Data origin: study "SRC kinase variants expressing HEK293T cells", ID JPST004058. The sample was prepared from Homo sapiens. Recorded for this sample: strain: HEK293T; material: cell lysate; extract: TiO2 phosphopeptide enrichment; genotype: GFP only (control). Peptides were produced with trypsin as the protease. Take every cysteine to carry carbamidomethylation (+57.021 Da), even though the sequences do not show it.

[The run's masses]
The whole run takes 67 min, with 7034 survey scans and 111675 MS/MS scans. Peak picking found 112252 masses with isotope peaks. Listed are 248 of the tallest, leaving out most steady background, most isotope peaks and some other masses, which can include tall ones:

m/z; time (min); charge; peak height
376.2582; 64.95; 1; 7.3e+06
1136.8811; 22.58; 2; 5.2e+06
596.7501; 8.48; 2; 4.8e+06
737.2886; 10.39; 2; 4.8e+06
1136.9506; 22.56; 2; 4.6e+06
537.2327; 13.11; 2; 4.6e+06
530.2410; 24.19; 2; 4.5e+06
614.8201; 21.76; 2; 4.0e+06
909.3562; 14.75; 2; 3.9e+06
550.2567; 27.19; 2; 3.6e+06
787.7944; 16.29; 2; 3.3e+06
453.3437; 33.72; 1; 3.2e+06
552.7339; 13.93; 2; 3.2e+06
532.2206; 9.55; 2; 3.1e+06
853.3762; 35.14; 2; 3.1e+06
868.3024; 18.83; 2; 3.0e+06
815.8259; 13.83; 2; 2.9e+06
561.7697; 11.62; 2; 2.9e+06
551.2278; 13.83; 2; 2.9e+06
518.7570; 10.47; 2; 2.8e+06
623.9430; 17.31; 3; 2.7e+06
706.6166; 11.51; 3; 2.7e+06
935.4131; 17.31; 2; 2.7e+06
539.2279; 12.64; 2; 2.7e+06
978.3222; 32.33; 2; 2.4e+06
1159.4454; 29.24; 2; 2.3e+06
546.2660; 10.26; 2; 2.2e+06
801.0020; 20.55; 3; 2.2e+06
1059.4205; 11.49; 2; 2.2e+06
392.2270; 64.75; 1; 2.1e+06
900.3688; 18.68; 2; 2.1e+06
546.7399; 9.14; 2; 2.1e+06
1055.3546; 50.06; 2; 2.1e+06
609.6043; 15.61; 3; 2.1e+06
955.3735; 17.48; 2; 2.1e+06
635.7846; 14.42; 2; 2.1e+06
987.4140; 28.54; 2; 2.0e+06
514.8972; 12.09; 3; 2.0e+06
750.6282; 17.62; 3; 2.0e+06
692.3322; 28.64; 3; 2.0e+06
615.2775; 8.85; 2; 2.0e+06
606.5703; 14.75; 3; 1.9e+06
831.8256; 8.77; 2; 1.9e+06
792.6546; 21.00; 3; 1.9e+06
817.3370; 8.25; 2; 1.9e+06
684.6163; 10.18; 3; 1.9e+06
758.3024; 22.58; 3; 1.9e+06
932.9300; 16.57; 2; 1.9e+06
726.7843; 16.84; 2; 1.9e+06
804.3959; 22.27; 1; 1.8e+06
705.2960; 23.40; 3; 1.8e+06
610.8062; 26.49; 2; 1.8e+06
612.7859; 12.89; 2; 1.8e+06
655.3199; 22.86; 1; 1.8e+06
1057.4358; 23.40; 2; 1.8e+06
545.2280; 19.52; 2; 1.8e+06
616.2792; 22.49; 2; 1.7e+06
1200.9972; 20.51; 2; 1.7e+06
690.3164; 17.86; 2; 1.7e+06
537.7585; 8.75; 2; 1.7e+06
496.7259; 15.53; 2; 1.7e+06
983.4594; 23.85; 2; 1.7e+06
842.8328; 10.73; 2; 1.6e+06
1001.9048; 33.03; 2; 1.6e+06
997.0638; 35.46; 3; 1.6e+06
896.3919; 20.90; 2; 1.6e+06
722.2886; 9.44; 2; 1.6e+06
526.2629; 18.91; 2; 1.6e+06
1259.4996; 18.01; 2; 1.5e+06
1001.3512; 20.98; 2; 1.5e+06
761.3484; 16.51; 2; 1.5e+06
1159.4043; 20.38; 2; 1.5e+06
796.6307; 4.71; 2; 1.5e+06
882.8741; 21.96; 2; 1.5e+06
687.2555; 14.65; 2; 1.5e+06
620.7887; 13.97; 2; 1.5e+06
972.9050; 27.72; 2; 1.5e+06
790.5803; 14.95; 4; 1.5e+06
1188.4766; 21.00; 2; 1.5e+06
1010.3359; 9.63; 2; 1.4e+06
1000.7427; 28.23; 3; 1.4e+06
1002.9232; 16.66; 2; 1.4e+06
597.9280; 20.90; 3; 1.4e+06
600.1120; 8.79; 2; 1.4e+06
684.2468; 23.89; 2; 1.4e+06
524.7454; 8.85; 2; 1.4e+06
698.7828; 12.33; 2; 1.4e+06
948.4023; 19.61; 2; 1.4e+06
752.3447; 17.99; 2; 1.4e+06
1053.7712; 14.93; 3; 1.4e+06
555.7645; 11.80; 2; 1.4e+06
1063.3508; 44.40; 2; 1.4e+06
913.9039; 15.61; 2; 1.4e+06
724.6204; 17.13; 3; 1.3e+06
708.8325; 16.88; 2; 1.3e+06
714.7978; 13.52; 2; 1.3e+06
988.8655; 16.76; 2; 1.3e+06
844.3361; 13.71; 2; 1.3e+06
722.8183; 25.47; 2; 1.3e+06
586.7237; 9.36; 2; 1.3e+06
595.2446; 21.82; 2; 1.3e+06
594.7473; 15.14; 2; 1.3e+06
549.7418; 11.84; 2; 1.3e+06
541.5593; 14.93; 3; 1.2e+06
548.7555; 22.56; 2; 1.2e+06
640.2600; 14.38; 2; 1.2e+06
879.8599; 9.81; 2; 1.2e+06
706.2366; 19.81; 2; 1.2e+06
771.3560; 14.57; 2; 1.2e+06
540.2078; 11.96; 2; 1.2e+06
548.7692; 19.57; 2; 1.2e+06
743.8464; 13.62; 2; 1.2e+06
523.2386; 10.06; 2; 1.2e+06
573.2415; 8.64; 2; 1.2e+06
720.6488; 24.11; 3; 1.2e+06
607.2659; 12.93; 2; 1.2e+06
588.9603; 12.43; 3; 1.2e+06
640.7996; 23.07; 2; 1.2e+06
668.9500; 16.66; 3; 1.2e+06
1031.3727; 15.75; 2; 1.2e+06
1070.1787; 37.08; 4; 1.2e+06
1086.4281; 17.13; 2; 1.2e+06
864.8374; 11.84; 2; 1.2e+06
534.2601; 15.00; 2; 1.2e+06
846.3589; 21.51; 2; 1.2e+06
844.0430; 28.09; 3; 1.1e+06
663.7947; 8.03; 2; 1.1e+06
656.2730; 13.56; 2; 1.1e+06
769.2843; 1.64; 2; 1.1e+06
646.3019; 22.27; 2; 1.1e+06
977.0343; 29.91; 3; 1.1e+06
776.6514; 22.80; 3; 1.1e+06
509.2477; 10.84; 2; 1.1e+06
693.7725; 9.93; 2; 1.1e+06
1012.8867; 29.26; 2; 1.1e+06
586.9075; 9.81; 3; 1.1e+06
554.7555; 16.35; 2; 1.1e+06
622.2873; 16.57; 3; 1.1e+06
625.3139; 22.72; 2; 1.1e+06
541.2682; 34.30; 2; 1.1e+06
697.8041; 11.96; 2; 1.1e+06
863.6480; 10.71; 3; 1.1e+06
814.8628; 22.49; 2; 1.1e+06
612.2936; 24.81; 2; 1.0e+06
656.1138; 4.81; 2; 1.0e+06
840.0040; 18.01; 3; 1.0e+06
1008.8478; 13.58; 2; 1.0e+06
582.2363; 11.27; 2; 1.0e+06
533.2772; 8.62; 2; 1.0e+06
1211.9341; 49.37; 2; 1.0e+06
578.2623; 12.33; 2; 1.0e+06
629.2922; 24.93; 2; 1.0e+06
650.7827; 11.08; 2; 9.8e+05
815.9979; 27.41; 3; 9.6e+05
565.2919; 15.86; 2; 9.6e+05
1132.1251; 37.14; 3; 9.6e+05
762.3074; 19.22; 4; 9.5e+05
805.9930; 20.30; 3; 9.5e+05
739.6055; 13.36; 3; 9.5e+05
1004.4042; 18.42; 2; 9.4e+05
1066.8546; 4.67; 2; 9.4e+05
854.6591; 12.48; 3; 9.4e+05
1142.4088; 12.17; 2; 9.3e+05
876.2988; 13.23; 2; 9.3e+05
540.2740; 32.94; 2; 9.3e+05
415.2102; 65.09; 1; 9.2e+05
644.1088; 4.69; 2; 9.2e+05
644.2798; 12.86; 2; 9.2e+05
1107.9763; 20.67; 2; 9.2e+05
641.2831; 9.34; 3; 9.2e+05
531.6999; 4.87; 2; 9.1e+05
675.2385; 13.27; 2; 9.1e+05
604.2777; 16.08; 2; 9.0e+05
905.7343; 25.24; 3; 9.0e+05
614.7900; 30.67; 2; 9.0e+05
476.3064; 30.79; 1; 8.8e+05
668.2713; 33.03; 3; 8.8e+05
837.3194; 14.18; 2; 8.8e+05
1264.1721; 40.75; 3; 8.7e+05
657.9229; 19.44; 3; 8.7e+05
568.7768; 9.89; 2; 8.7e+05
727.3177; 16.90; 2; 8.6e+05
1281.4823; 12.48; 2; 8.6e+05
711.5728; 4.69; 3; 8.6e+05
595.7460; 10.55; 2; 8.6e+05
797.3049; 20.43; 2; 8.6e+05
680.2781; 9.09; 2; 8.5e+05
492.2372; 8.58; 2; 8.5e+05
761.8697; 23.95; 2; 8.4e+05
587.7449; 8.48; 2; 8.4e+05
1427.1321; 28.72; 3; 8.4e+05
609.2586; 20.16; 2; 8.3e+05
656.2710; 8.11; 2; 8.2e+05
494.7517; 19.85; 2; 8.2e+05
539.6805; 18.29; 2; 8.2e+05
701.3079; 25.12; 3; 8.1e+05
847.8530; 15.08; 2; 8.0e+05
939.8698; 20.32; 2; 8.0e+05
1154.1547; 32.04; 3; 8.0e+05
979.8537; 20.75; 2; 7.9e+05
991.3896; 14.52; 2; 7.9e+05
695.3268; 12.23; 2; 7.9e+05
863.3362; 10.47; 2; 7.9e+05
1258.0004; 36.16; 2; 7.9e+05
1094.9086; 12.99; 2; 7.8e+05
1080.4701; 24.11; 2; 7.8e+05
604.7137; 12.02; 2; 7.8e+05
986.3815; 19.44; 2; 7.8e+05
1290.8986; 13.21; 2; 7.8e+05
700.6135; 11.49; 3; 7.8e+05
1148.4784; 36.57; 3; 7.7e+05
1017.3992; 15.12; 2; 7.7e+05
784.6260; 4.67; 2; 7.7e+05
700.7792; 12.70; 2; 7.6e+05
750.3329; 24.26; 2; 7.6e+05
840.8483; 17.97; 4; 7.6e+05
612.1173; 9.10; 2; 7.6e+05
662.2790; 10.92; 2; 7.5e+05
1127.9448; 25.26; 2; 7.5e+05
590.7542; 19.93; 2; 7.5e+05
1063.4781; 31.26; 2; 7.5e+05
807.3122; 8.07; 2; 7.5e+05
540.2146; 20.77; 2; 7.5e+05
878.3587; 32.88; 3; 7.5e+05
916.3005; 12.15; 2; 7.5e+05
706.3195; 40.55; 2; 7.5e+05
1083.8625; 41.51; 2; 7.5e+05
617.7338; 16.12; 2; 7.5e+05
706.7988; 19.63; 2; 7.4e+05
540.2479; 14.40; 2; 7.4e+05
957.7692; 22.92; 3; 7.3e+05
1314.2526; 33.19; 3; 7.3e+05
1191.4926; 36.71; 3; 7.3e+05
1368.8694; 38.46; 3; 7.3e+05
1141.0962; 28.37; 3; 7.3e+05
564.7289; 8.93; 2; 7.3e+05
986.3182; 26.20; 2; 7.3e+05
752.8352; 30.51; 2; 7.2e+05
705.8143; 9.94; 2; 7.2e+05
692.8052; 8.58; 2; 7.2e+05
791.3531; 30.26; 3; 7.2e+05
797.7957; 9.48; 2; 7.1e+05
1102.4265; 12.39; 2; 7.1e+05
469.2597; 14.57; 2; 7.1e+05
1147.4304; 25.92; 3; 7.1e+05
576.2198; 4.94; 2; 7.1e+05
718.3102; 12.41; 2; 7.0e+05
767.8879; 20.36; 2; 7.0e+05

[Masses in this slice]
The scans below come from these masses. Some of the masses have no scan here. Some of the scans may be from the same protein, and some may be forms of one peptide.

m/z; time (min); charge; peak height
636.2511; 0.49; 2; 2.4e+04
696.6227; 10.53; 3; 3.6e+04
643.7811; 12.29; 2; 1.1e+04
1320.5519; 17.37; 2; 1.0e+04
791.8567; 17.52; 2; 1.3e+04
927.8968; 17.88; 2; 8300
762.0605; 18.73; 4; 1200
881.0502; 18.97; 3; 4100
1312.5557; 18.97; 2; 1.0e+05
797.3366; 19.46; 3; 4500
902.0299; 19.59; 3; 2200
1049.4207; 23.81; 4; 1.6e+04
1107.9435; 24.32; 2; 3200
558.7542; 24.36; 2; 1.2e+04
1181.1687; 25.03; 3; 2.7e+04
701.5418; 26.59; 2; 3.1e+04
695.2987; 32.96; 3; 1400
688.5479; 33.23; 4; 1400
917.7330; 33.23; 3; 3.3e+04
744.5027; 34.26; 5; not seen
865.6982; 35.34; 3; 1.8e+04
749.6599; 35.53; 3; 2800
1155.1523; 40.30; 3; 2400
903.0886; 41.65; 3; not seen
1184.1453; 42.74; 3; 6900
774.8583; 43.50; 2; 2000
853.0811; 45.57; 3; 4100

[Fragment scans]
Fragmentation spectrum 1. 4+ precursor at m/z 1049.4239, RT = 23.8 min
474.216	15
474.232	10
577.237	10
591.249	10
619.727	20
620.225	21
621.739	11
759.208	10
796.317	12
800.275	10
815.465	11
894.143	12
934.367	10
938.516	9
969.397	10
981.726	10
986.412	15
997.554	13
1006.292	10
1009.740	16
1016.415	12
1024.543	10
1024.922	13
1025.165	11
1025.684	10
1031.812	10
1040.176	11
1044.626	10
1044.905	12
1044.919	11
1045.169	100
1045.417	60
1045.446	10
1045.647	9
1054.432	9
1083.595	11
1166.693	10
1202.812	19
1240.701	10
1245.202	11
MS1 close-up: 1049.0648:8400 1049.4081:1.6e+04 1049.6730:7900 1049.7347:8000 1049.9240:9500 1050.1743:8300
Top candidate: unassigned

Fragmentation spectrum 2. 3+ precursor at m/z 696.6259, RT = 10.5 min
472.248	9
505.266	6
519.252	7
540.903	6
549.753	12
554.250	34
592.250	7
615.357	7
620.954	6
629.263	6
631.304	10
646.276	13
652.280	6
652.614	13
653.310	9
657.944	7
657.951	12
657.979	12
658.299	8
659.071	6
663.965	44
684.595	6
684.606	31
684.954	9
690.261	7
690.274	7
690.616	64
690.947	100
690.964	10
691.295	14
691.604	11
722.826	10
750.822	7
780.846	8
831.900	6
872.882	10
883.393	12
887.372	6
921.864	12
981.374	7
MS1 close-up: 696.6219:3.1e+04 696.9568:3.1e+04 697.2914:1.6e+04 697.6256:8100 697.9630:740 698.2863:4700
Top candidate: EGQGGAGRTS(+79.97)PGGRTS(+79.97)PEAR
Reliability: about even, 50%
Other contenders: EGQGGAGRTS(+79.97)PGGRT(+79.97)SPEAR [less likely, 5%]
Fragment ions (top candidate): 472.248 is y4 | 554.250 is y10++ | 887.372 is y17++ | 981.374 is b10 | 921.864 is b18++ | 505.266 is y10-H3PO4++ | 883.393 is b10-H3PO4 | 872.882 is b18-H3PO4++ | 663.965 is precursor-H3PO4+++ | 690.616 is precursor-H2O+++ | 690.947 is precursor-NH3+++

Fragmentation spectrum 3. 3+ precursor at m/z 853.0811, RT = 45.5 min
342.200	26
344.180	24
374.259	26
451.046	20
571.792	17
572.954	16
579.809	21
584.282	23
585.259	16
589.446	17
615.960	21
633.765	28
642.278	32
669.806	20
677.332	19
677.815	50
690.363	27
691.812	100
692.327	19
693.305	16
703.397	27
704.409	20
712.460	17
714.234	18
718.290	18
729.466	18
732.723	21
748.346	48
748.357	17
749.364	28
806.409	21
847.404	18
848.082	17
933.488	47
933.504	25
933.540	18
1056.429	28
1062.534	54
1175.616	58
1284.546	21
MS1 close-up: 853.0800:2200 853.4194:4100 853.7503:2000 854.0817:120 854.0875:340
Top candidate: LTQTS(+79.97)STEQLNVLETETEVLNK
Reliability: less likely, 20%
Other contenders: LTQTSS(+79.97)TEQLNVLETETEVLNK [less likely, 15%]; LTQT(+79.97)SSTEQLNVLETETEVLNK [less likely, 10%]; LT(+79.97)QTSSTEQLNVLETETEVLNK [less likely, 10%]
Fragment ions (top candidate): 703.397 is y6 | 933.488 is y8 | 1062.534 is y9 | 1175.616 is y10 | 1056.429 is b9 | 847.404 is precursor-NH3+++ | 342.200 is internal-VLE | 344.180 is internal-LET

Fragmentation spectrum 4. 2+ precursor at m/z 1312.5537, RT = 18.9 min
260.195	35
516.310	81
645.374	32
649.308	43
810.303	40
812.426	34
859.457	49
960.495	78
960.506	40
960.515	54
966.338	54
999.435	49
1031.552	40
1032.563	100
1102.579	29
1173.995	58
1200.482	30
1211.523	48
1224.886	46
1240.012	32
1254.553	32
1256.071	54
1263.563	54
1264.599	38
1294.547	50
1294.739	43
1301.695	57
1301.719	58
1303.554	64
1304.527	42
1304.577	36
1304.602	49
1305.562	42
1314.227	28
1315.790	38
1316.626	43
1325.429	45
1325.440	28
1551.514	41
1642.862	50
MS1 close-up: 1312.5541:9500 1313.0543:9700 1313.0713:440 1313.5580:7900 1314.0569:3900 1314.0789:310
Top candidate: MAEESSSSSSSSS(+79.97)PTAATSQQQQLK
Reliability: about even, 45%
Other contenders: MAEESSSSSSSS(+79.97)SPTAATSQQQQLK [less likely, 15%]; MAEESSSSSSS(+79.97)SSPTAATSQQQQLK [less likely, 5%]; MAEESSSSSS(+79.97)SSSPTAATSQQQQLK [less likely, 5%]
Fragment ions (top candidate): 260.195 is y2 | 516.310 is y4 | 859.457 is y7 | 960.515 is y8 | 1031.552 is y9 | 1102.579 is y10 | 1211.523 is y23++ | 1263.563 is precursor-H3PO4++ | 1303.554 is precursor-H2O++

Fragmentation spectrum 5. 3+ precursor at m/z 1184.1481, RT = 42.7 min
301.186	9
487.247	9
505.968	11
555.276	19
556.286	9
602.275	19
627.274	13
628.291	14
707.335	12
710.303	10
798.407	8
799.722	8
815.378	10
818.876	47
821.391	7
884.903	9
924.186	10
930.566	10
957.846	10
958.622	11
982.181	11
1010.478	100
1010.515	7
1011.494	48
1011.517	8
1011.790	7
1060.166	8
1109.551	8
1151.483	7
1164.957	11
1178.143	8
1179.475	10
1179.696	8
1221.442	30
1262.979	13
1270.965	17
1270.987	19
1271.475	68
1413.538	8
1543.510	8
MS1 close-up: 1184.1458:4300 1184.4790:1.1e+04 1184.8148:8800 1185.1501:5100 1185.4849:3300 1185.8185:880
Top candidate: TDPASLETGQDS(+79.97)EDDSGEPEDWVPDPVDADPGK
Reliability: less likely, 35%
Other contenders: TDPASLETGQDSEDDS(+79.97)GEPEDWVPDPVDADPGK [less likely, 30%]; T(+79.97)DPASLETGQDSEDDSGEPEDWVPDPVDADPGK [less likely, 10%]; TDPAS(+79.97)LETGQDSEDDSGEPEDWVPDPVDADPGK [less likely, 10%]
Fragment ions (top candidate): 301.186 is y3 | 487.247 is y5 | 602.275 is y6 | 798.407 is y8 | 1010.478 is y10 | 1109.551 is y11 | 555.276 is y11++ | 818.876 is y15++ | 815.378 is b8 | 1151.483 is precursor-H3PO4+++ | 1178.143 is precursor-H2O+++ | 627.274 is internal-PEDWV

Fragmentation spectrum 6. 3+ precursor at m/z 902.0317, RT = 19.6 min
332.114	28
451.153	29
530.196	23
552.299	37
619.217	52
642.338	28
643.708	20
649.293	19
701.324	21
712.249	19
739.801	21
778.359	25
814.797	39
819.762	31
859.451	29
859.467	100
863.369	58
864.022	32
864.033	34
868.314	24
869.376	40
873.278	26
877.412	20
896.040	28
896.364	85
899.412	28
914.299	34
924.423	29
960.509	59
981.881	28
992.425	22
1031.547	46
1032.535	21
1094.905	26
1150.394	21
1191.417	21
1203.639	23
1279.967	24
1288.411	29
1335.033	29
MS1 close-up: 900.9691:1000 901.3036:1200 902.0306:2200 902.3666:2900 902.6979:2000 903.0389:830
Top candidate: not identified

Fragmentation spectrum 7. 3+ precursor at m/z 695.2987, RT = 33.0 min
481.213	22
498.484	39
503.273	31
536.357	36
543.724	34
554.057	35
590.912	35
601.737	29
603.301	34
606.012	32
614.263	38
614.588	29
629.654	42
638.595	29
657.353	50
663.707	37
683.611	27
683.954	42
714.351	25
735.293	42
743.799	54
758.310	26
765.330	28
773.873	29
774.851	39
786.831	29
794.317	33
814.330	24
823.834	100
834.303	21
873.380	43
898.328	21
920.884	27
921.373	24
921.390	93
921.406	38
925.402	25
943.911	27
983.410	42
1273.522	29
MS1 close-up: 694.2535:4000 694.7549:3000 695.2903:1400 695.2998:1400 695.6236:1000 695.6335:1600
Top candidate: ENPVGTFHCSMS(+79.97)PGNLEK
Reliability: more likely than not, 75%
Other contenders: ENPVGTFHCS(+79.97)MSPGNLEK [less likely, 15%]
Fragment ions (top candidate): 503.273 is y4 | 657.353 is y6 | 601.737 is y10++ | 743.799 is y12++ | 794.317 is y13++ | 920.884 is y16++ | 614.263 is y16+++ | 735.293 is y12-NH3++ | 814.330 is y14-NH3++

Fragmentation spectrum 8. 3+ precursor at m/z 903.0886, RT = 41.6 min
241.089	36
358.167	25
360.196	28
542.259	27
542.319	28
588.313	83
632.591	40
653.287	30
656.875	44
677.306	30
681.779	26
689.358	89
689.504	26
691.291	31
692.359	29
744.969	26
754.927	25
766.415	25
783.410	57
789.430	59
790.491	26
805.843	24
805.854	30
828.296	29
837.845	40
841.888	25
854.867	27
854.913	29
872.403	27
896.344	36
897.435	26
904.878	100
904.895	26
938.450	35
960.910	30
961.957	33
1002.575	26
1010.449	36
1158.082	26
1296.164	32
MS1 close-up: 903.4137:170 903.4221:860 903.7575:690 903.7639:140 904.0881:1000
Top candidate: GALNGQGALNS(+79.97)QEEEEVIVTEVGQR
Reliability: less likely, 30%
Other contenders: none in contention
Fragment ions: 360.196 is y3 | 588.313 is y5 | 689.358 is y6

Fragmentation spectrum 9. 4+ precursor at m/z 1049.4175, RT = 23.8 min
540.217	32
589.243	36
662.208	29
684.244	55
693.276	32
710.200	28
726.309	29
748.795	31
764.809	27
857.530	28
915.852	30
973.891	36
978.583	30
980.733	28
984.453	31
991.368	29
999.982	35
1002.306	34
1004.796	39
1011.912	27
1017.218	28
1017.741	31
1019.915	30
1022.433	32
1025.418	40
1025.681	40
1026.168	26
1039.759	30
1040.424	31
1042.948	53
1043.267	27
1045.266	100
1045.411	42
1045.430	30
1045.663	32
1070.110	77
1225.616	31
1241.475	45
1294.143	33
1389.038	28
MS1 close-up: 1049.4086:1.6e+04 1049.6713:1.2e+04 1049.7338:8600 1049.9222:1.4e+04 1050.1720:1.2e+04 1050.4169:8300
Top candidate: YNTEGRVS(+79.97)PSPSQESLSSSKSDTDTGVCSGT(+79.97)DEDPDDK
Reliability: less likely, 10%
Other contenders: YNTEGRVS(+79.97)PSPSQESLSSSKSDTDTGVCS(+79.97)GTDEDPDDK [less likely, 10%]; YNTEGRVSPS(+79.97)PSQESLSSSKSDTDTGVCSGT(+79.97)DEDPDDK [less likely, 10%]; YNTEGRVSPS(+79.97)PSQESLSSSKSDTDTGVCS(+79.97)GTDEDPDDK [less likely, 5%]
Fragment ions (top candidate): 589.243 is y5 | 1070.110 is y30+++

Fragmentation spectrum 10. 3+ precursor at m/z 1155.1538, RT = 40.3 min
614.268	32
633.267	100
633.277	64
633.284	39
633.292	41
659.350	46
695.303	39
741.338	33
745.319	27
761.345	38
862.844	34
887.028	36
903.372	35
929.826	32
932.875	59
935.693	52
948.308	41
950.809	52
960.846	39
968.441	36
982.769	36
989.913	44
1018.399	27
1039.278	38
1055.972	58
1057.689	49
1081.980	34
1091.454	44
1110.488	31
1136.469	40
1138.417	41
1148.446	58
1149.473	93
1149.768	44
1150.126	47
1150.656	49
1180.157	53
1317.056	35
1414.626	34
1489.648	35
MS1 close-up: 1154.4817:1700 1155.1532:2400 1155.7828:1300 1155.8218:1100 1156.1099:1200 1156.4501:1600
Top candidate: TNSEQVDEDADVDTAMAALDDQPAEAQPPS(+79.97)PR
Reliability: about even, 60%
Other contenders: none in contention
Fragment ions: 633.277 is y5 | 761.345 is y6 | 903.372 is b8 | 1018.399 is b9 | 1149.473 is precursor-NH3+++

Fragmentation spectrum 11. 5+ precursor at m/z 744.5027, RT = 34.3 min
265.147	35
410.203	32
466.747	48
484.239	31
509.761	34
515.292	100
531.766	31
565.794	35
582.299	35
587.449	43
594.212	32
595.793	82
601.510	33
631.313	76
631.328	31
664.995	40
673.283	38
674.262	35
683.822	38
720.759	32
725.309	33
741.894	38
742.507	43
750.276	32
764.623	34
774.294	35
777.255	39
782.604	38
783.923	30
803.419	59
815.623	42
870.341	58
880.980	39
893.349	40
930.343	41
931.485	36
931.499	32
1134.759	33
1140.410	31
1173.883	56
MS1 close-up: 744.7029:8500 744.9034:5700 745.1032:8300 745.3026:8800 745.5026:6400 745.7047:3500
Top candidate: unidentified

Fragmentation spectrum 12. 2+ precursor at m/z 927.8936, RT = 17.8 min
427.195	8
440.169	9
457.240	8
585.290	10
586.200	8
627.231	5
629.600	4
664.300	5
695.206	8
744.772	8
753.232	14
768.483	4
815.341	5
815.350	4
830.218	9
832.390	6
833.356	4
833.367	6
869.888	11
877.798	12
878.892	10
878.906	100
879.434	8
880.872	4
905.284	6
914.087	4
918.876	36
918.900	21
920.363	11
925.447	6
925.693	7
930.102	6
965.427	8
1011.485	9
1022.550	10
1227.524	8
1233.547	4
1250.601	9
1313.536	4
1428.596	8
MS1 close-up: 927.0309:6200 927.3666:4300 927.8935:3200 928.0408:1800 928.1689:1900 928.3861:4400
Top candidate: EESESTAVGQAHSDIS(+79.97)K
Reliability: highly likely, 85%
Other contenders: none in contention
Fragment ions: 427.195 is y3 | 965.427 is y8 | 833.356 is b8 | 1313.536 is b13 | 1428.596 is b14 | 815.341 is b8-H2O | 878.906 is precursor-H3PO4++ | 918.876 is precursor-H2O++

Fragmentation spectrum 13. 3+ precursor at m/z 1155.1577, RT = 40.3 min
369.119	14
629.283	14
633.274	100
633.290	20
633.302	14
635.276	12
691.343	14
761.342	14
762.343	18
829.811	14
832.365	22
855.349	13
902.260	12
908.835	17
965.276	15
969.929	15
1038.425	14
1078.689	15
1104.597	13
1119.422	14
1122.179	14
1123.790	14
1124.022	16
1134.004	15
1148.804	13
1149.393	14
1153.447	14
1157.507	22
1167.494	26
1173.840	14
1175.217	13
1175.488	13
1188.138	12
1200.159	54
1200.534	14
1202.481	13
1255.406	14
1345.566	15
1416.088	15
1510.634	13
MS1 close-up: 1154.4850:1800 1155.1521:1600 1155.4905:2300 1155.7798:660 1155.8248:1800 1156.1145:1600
Top candidate: TNSEQVDEDADVDTAMAALDDQPAEAQPPS(+79.97)PR
Reliability: about even, 60%
Other contenders: none in contention
Fragment ions: 633.274 is y5 | 832.365 is y7 | 629.283 is y11++ | 1345.566 is y25++

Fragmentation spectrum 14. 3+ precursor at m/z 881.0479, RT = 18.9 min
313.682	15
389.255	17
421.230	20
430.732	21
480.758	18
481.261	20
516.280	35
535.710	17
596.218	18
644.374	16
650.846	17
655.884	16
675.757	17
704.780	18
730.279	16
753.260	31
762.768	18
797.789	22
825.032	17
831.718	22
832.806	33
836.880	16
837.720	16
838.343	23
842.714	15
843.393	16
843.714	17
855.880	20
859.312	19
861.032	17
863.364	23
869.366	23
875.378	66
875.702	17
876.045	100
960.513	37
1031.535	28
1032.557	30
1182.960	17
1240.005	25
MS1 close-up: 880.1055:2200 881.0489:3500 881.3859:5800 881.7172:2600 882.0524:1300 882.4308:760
Top candidate: M(+15.99)AEESSSSSSSSS(+79.97)PTAATSQQQQLK as its M+1 isotope
Reliability: less likely, 15%
Other contenders: M(+15.99)AEESSSSSSSS(+79.97)SPTAATSQQQQLK as its M+1 isotope [less likely, 5%]; M(+15.99)AEES(+79.97)SSSSSSSSPTAATSQQQQLK as its M+1 isotope [less likely, 5%]; M(+15.99)AEESS(+79.97)SSSSSSSPTAATSQQQQLK as its M+1 isotope [less likely, 5%]
Fragment ions (top candidate): 644.374 is y5 | 960.513 is y8 | 480.758 is y8++ | 516.280 is y9++ | 650.846 is y12++ | 421.230 is y7-H2O++ | 855.880 is y16-H2O++ | 481.261 is y8++ 13C

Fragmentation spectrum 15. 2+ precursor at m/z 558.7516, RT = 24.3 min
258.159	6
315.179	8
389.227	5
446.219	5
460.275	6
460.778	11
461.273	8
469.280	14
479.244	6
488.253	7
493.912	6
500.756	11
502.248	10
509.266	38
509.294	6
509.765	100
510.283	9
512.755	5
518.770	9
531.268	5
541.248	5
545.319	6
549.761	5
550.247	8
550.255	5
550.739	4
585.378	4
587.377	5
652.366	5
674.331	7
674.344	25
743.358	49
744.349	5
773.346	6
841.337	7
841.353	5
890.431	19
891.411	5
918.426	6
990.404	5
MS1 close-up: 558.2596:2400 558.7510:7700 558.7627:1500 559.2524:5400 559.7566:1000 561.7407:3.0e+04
Top candidate: KFS(+79.97)WGQQR
Reliability: almost certain, 99%
Other contenders: none in contention
Fragment ions: 488.253 is y4 | 674.331 is y5 | 841.337 is y6 | 743.358 is y6-H3PO4 | 890.431 is y7-H3PO4 | 258.159 is b2-H2O | 531.268 is b4-H3PO4 | 509.765 is precursor-H3PO4++ | 550.247 is precursor-NH3++

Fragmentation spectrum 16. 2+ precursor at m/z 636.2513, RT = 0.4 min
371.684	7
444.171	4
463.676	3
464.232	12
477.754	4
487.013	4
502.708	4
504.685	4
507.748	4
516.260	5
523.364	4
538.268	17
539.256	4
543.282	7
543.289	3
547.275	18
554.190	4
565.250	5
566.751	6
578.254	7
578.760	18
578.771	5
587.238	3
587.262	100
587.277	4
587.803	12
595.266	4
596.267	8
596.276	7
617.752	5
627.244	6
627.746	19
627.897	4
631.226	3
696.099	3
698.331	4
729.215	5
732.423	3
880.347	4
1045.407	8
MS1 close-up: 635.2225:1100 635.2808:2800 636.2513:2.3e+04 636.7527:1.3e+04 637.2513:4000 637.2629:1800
Top candidate: RHS(+79.97)TS(+79.97)PSPSR
Reliability: about even, 55%
Other contenders: RHST(+79.97)S(+79.97)PSPSR [less likely, 25%]
Fragment ions (top candidate): 543.289 is y5 | 729.215 is b5 | 880.347 is y8-H3PO4 | 464.232 is b4-H3PO4 | 631.226 is b5-H3PO4 | 587.262 is precursor-H3PO4++ | 627.244 is precursor-H2O++ | 627.746 is precursor-NH3++

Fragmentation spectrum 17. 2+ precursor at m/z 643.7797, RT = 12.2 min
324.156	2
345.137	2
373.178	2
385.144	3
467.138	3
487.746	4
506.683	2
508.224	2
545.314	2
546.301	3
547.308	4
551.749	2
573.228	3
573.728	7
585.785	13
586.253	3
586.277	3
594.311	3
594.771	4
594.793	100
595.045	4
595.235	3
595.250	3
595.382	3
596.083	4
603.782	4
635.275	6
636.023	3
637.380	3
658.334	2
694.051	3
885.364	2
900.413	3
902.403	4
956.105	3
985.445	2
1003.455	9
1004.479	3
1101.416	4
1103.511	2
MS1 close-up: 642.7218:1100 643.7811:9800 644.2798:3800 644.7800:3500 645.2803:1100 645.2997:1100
Top candidate: GKSEEELEAS(+79.97)K
Reliability: highly likely, 90%
Other contenders: none in contention
Fragment ions: 385.144 is y3 | 885.364 is y7 | 1101.416 is y9 | 902.403 is b8 | 658.334 is y6-H3PO4 | 1003.455 is y9-H3PO4 | 594.793 is precursor-H3PO4++ | 635.275 is precursor-NH3++

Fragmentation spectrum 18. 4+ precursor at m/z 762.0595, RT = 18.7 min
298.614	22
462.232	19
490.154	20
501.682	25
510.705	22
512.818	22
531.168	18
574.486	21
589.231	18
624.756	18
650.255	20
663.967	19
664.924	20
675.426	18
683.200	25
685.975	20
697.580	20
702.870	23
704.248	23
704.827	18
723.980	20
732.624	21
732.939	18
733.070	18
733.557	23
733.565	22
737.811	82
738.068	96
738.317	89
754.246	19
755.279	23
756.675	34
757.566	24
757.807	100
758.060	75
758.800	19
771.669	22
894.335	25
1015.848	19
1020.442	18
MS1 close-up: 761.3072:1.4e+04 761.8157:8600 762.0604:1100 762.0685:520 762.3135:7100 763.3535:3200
Top candidate: EEENKDDEEKPKIEDVGS(+79.97)DEEDDSGK
Reliability: about even, 55%
Other contenders: none in contention
Fragment ions: 650.255 is y6 | 894.335 is y8 | 531.168 is y9++ | 757.566 is precursor-H2O++++ | 757.807 is precursor-NH3++++ | 758.060 is precursor-NH3++++ 13C

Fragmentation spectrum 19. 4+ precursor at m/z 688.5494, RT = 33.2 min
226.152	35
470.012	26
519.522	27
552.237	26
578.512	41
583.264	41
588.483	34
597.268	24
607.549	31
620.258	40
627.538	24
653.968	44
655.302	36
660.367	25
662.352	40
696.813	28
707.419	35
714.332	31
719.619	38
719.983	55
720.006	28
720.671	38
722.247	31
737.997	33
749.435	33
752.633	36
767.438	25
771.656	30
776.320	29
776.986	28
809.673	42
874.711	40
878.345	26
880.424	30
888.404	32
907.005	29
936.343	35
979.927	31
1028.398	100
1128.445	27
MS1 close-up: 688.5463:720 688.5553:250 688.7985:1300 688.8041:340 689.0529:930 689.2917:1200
Top candidate: EPVVATVALT(+79.97)EARDSDS(+79.97)SDTDEKR
Reliability: less likely, 15%
Other contenders: EPVVATVALT(+79.97)EARDS(+79.97)DSSDTDEKR [less likely, 15%]; EPVVATVALTEARDSDS(+79.97)S(+79.97)DTDEKR [less likely, 10%]; EPVVATVALTEARDS(+79.97)DS(+79.97)SDTDEKR [less likely, 10%]
Fragment ions (top candidate): 936.343 is y15++ | 1028.398 is y17++ | 1128.445 is y19++ | 752.633 is y19+++ | 776.320 is y20+++ | 874.711 is y23+++ | 767.438 is b8 | 696.813 is y12-H3PO4++ | 660.367 is b13-H3PO4++

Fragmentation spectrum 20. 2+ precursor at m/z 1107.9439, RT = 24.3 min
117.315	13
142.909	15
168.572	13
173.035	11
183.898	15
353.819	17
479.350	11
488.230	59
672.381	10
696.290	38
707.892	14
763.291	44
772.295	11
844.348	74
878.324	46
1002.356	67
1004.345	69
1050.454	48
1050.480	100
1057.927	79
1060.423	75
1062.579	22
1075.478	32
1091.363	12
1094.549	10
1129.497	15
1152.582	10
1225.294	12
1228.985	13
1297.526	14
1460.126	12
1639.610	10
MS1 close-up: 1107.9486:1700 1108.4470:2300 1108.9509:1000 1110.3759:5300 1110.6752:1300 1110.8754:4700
Top candidate: ETCVSGEDPTQGADLS(+79.97)PDEK
Reliability: about even, 60%
Other contenders: none in contention
Fragment ions: 488.230 is y4 | 763.291 is b7 | 878.324 is b8

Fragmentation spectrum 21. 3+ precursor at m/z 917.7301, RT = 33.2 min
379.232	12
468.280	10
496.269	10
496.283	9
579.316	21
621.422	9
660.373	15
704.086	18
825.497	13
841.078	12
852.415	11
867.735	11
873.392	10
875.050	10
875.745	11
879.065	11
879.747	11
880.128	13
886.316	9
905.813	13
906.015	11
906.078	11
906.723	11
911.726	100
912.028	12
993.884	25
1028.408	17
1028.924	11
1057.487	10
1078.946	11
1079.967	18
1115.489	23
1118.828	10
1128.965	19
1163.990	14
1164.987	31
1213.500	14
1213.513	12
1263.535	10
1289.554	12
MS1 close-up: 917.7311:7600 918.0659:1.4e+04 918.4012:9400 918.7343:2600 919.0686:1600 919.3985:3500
Top candidate: EPVVATVALTEARDS(+79.97)DSS(+79.97)DTDEKR
Reliability: less likely, 10%
Other contenders: EPVVATVALTEARDSDS(+79.97)S(+79.97)DTDEKR [less likely, 10%]; EPVVATVALTEARDS(+79.97)DS(+79.97)SDTDEKR [less likely, 10%]; EPVVATVALTEARDS(+79.97)DSSDT(+79.97)DEKR [less likely, 5%]
Fragment ions (top candidate): 1028.408 is y17++ | 1163.990 is y20++ | 1213.513 is y21++ | 496.283 is b5 | 1028.924 is y18-H3PO4++ | 579.316 is b6-H2O | 660.373 is b13-H2O++ | 468.280 is a5 | 911.726 is precursor-H2O+++

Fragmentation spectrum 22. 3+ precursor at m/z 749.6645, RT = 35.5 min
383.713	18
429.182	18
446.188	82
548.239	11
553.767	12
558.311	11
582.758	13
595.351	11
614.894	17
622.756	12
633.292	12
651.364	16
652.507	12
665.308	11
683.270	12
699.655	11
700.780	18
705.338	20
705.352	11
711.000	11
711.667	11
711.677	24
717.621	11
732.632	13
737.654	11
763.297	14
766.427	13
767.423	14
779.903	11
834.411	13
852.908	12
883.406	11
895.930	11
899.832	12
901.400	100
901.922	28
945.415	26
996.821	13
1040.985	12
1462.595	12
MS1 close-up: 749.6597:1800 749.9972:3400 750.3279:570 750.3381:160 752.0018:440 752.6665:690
Top candidate: GTEASPPQNNSGSSS(+79.97)PVFTFR
Reliability: about even, 40%
Other contenders: GTEASPPQNNSGS(+79.97)SSPVFTFR [less likely, 10%]; GTEASPPQNNSGSS(+79.97)SPVFTFR [less likely, 10%]
Fragment ions (top candidate): 766.427 is y6 | 383.713 is y6++ | 582.758 is y10++ | 901.400 is y16++ | 446.188 is b5 | 651.364 is y5-H2O | 1462.595 is y13-NH3 | 895.930 is y17-H3PO4++

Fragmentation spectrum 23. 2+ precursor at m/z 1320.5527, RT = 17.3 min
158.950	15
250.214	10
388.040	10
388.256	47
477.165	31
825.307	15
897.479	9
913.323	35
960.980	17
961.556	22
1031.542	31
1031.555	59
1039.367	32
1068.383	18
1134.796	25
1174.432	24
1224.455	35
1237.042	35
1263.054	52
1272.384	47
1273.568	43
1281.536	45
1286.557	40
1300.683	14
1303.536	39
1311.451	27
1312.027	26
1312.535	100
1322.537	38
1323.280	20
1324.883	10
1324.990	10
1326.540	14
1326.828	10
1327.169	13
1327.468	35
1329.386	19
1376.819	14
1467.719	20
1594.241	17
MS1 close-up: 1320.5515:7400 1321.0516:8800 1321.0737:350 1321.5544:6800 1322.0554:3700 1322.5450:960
Top candidate: M(+15.99)AEESSSSSSSSS(+79.97)PTAATSQQQQLK
Reliability: less likely, 30%
Other contenders: M(+15.99)AEESSSSSS(+79.97)SSSPTAATSQQQQLK [less likely, 5%]; M(+15.99)AEESSSSSSSS(+79.97)SPTAATSQQQQLK [less likely, 5%]; M(+15.99)AEESSSSSSS(+79.97)SSPTAATSQQQQLK [less likely, 5%]
Fragment ions (top candidate): 388.256 is y3 | 1031.542 is y9 | 1300.683 is y12 | 477.165 is b4 | 825.307 is b8 | 1068.383 is b11-H2O | 1312.027 is precursor-NH3++

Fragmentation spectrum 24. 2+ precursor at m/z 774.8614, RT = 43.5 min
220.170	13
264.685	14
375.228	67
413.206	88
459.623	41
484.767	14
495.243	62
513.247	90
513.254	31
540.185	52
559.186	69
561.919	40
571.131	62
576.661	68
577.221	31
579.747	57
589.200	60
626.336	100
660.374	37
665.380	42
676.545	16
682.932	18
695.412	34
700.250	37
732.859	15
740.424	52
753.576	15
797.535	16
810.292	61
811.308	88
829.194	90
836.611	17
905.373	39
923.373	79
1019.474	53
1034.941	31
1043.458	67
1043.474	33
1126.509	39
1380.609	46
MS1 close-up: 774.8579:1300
Top candidate: GIPNMLLSEEETES
Reliability: about even, 60%
Other contenders: none in contention
Fragment ions: 810.292 is y7 | 923.373 is y8 | 513.247 is b5 | 626.336 is b6 | 905.373 is y8-H2O | 495.243 is b5-H2O

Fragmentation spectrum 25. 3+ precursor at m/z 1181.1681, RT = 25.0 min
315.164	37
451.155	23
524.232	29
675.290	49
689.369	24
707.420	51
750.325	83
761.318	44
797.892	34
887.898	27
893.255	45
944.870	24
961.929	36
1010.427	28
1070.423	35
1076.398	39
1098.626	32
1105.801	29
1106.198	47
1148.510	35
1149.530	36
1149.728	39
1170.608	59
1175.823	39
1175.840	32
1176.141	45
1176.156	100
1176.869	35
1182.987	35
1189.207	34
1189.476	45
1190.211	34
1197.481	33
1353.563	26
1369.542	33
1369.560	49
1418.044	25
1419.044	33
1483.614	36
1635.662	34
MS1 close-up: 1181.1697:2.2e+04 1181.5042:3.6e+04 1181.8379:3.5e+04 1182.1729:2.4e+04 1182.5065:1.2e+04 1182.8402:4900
Top candidate: LNSSSSSSSNSSNEREDFDSTSSSSST(+79.97)PPLQPR
Reliability: less likely, 20%
Other contenders: LNSSSSSSSNSSNEREDFDSTSSSSS(+79.97)TPPLQPR [less likely, 10%]; LNSSSSSSSNSSNEREDFDSTSSSS(+79.97)STPPLQPR [less likely, 5%]; LNSSSSSSSNSSNEREDFDSTSSS(+79.97)SSTPPLQPR [less likely, 5%]
Fragment ions (top candidate): 707.420 is y6 | 1149.530 is y10 | 1483.614 is y27++ | 315.164 is b3 | 750.325 is b8 | 1418.044 is b27++ | 1635.662 is b31++ | 1148.510 is precursor-H3PO4+++

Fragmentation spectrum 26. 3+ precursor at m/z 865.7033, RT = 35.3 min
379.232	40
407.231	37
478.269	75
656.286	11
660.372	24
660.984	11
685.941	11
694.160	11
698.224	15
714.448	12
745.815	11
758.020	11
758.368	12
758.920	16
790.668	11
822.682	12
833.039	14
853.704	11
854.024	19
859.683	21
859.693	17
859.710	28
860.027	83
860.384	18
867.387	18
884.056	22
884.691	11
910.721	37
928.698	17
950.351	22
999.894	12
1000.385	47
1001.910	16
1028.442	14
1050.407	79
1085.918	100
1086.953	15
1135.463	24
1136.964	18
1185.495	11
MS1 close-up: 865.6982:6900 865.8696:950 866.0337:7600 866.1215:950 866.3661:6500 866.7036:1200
Top candidate: EPVVATVALTEARDSDS(+79.97)S(+79.97)DTDEK
Reliability: less likely, 15%
Other contenders: EPVVATVALTEARDS(+79.97)DS(+79.97)SDTDEK [less likely, 10%]; EPVVATVALTEARDS(+79.97)DSS(+79.97)DTDEK [less likely, 10%]
Fragment ions (top candidate): 950.351 is y16++ | 999.894 is y17++ | 1050.407 is y18++ | 1085.918 is y19++ | 1135.463 is y20++ | 822.682 is y22+++ | 407.231 is b4-H2O | 478.269 is b5-H2O | 660.372 is b13-H2O++ | 833.039 is precursor-H3PO4+++ | 859.693 is precursor-H2O+++ | 860.027 is precursor-NH3+++

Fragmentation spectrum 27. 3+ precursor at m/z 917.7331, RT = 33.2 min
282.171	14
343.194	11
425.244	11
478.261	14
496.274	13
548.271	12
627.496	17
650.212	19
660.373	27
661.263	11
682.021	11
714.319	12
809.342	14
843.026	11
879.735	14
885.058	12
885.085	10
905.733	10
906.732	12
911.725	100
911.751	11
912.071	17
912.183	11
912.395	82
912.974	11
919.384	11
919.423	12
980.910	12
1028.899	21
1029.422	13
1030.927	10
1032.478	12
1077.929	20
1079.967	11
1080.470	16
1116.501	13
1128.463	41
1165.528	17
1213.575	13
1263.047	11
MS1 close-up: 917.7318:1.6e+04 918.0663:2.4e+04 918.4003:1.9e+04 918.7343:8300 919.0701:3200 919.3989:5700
Top candidate: EPVVATVALTEARDS(+79.97)DSS(+79.97)DTDEKR
Reliability: less likely, 30%
Other contenders: EPVVATVALTEARDS(+79.97)DSSDT(+79.97)DEKR [less likely, 20%]; EPVVATVALTEARDS(+79.97)DS(+79.97)SDTDEKR [less likely, 20%]; EPVVATVALT(+79.97)EARDSDSS(+79.97)DTDEKR [less likely, 5%]
Fragment ions (top candidate): 650.212 is y10++ | 1077.929 is y18++ | 1128.463 is y19++ | 809.342 is y21+++ | 1263.047 is y22++ | 425.244 is b4 | 496.274 is b5 | 919.423 is y8-H3PO4 | 478.261 is b5-H2O | 660.373 is b13-H2O++ | 885.058 is precursor-H3PO4+++ | 911.725 is precursor-H2O+++ | 912.071 is precursor-NH3+++

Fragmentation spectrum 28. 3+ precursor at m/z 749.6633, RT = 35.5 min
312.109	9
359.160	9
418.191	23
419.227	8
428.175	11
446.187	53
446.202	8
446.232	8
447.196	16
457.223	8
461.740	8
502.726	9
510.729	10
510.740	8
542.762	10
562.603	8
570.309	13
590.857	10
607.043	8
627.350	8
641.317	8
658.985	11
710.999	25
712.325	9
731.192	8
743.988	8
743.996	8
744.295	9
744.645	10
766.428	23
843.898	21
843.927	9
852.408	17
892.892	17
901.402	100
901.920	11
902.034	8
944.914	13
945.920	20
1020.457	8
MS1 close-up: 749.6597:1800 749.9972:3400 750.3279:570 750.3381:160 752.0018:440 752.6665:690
Top candidate: GTEASPPQNNSGSSS(+79.97)PVFTFR
Reliability: more likely than not, 80%
Other contenders: GTEASPPQNNSGSS(+79.97)SPVFTFR [less likely, 10%]
Fragment ions (top candidate): 570.309 is y4 | 766.428 is y6 | 1020.457 is y8 | 510.729 is y8++ | 901.402 is y16++ | 944.914 is y17++ | 359.160 is b4 | 446.187 is b5 | 461.740 is y8-H3PO4++ | 852.408 is y16-H3PO4++ | 892.892 is y16-NH3++ | 428.175 is b5-H2O | 743.988 is precursor-NH3+++

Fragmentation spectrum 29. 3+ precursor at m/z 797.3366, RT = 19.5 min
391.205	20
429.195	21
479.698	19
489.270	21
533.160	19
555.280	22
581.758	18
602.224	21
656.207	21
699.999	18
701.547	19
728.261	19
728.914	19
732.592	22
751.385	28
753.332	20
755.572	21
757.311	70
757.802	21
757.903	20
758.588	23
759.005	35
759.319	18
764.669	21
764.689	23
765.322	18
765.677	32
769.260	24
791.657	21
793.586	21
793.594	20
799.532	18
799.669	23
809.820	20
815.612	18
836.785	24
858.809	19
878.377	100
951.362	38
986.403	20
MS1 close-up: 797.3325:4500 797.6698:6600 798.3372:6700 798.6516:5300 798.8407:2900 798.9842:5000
Top candidate: RESIS(+79.97)PQPADSACSS(+79.97)PAPSTGK
Reliability: less likely, 35%
Other contenders: RESIS(+79.97)PQPADSACS(+79.97)SPAPSTGK [less likely, 10%]; RES(+79.97)ISPQPADSACSS(+79.97)PAPSTGK [less likely, 5%]
Fragment ions (top candidate): 489.270 is y5 | 878.377 is b7 | 951.362 is b17++ | 555.280 is b5-H3PO4 | 479.698 is b8-NH3++ | 858.809 is b15-NH3++ | 764.669 is precursor-H3PO4+++ | 791.657 is precursor-NH3+++ | 602.224 is internal-PADSAC

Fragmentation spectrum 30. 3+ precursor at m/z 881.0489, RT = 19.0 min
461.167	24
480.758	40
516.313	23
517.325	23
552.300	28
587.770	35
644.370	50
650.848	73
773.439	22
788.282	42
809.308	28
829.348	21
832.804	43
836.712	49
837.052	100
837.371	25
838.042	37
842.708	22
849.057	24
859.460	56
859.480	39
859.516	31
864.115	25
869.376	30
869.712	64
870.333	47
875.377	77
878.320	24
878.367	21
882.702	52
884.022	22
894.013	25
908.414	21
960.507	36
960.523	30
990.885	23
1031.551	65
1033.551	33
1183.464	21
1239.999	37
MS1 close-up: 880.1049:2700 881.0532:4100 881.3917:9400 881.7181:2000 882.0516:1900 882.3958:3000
Top candidate: M(+15.99)AEESSSSSSSSS(+79.97)PTAATSQQQQLK as its M+1 isotope
Reliability: less likely, 15%
Other contenders: M(+15.99)AEES(+79.97)SSSSSSSSPTAATSQQQQLK as its M+1 isotope [less likely, 10%]; M(+15.99)AEESSSSSSS(+79.97)SSPTAATSQQQQLK as its M+1 isotope [less likely, 10%]; M(+15.99)AEESSSSS(+79.97)SSSSPTAATSQQQQLK as its M+1 isotope [less likely, 10%]
Fragment ions (top candidate): 516.313 is y4 | 644.370 is y5 | 859.460 is y7 | 960.507 is y8 | 480.758 is y8++ | 1031.551 is y9 | 650.848 is y12++ | 908.414 is y17++

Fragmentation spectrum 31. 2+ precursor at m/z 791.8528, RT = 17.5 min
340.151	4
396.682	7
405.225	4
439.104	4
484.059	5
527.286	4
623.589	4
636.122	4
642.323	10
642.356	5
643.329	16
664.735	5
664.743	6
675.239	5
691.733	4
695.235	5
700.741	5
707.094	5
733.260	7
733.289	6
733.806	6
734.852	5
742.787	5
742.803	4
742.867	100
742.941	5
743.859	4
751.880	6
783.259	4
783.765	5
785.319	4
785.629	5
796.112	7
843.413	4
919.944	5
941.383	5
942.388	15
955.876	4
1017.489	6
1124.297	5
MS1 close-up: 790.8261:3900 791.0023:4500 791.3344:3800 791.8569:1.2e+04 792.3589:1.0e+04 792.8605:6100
Top candidate: RLQEDPNYS(+79.97)PQR
Reliability: about even, 60%
Other contenders: none in contention
Fragment ions: 941.383 is y7 | 527.286 is b4 | 642.323 is b5 | 843.413 is y7-H3PO4 | 742.867 is precursor-H3PO4++

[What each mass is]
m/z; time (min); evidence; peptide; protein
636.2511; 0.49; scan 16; RHS(+79.97)TS(+79.97)PSPSR (site uncertain); U2SURP
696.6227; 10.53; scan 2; EGQGGAGRTS(+79.97)PGGRTS(+79.97)PEAR (only a guess); BICD2, if the peptide is right
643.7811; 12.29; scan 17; GKSEEELEAS(+79.97)K; MICAL3
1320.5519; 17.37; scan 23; M(+15.99)AEESSSSSSSSS(+79.97)PTAATSQQQQLK (only a guess); CUL4B, if the peptide is right
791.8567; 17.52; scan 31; RLQEDPNYS(+79.97)PQR (uncertain); BAG6, if the peptide is right
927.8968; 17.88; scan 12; EESESTAVGQAHSDIS(+79.97)K; AKAP12
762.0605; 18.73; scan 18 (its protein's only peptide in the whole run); EEENKDDEEKPKIEDVGS(+79.97)DEEDDSGK (uncertain); HSP90AB2P, if the peptide is right (rests on one peptide)
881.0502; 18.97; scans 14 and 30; M(+15.99)AEESSSSSSSSS(+79.97)PTAATSQQQQLK as its M+1 isotope (only a guess); CUL4B, if the peptide is right
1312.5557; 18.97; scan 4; MAEESSSSSSSSS(+79.97)PTAATSQQQQLK (only a guess); CUL4B, if the peptide is right
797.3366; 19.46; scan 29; RESIS(+79.97)PQPADSACSS(+79.97)PAPSTGK (only a guess); SENP6, if the peptide is right
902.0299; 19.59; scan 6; unknown; -
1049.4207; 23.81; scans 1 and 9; YNTEGRVS(+79.97)PSPSQESLSSSKSDTDTGVCSGT(+79.97)DEDPDDK (only a guess); WDR44, if the peptide is right
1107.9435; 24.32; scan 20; ETCVSGEDPTQGADLS(+79.97)PDEK (uncertain); AKAP12, if the peptide is right
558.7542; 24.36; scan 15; KFS(+79.97)WGQQR; USP20
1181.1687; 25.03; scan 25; LNSSSSSSSNSSNEREDFDSTSSSSST(+79.97)PPLQPR (only a guess); CUL4B, if the peptide is right
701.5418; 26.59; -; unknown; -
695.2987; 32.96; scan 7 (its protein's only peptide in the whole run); ENPVGTFHCSMS(+79.97)PGNLEK (site uncertain); PTPN9 (rests on one peptide)
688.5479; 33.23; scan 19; EPVVATVALT(+79.97)EARDSDS(+79.97)SDTDEKR (only a guess); USP20, if the peptide is right
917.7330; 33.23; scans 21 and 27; EPVVATVALTEARDS(+79.97)DSS(+79.97)DTDEKR (only a guess); USP20, if the peptide is right
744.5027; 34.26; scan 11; unknown; -
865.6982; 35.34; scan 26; EPVVATVALTEARDSDS(+79.97)S(+79.97)DTDEK (only a guess); USP20, if the peptide is right
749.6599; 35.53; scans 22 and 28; GTEASPPQNNSGSSS(+79.97)PVFTFR (site uncertain); CAMSAP3
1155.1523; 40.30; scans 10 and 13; TNSEQVDEDADVDTAMAALDDQPAEAQPPS(+79.97)PR (uncertain); USP20, if the peptide is right
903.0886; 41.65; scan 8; GALNGQGALNS(+79.97)QEEEEVIVTEVGQR (only a guess); AKAP12, if the peptide is right
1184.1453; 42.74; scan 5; TDPASLETGQDS(+79.97)EDDSGEPEDWVPDPVDADPGK (site uncertain); ANAPC2
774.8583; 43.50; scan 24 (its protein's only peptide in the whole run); GIPNMLLSEEETES (uncertain); TRMT112, if the peptide is right (rests on one peptide)
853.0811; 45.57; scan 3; LTQTS(+79.97)STEQLNVLETETEVLNK (only a guess); WDR44, if the peptide is right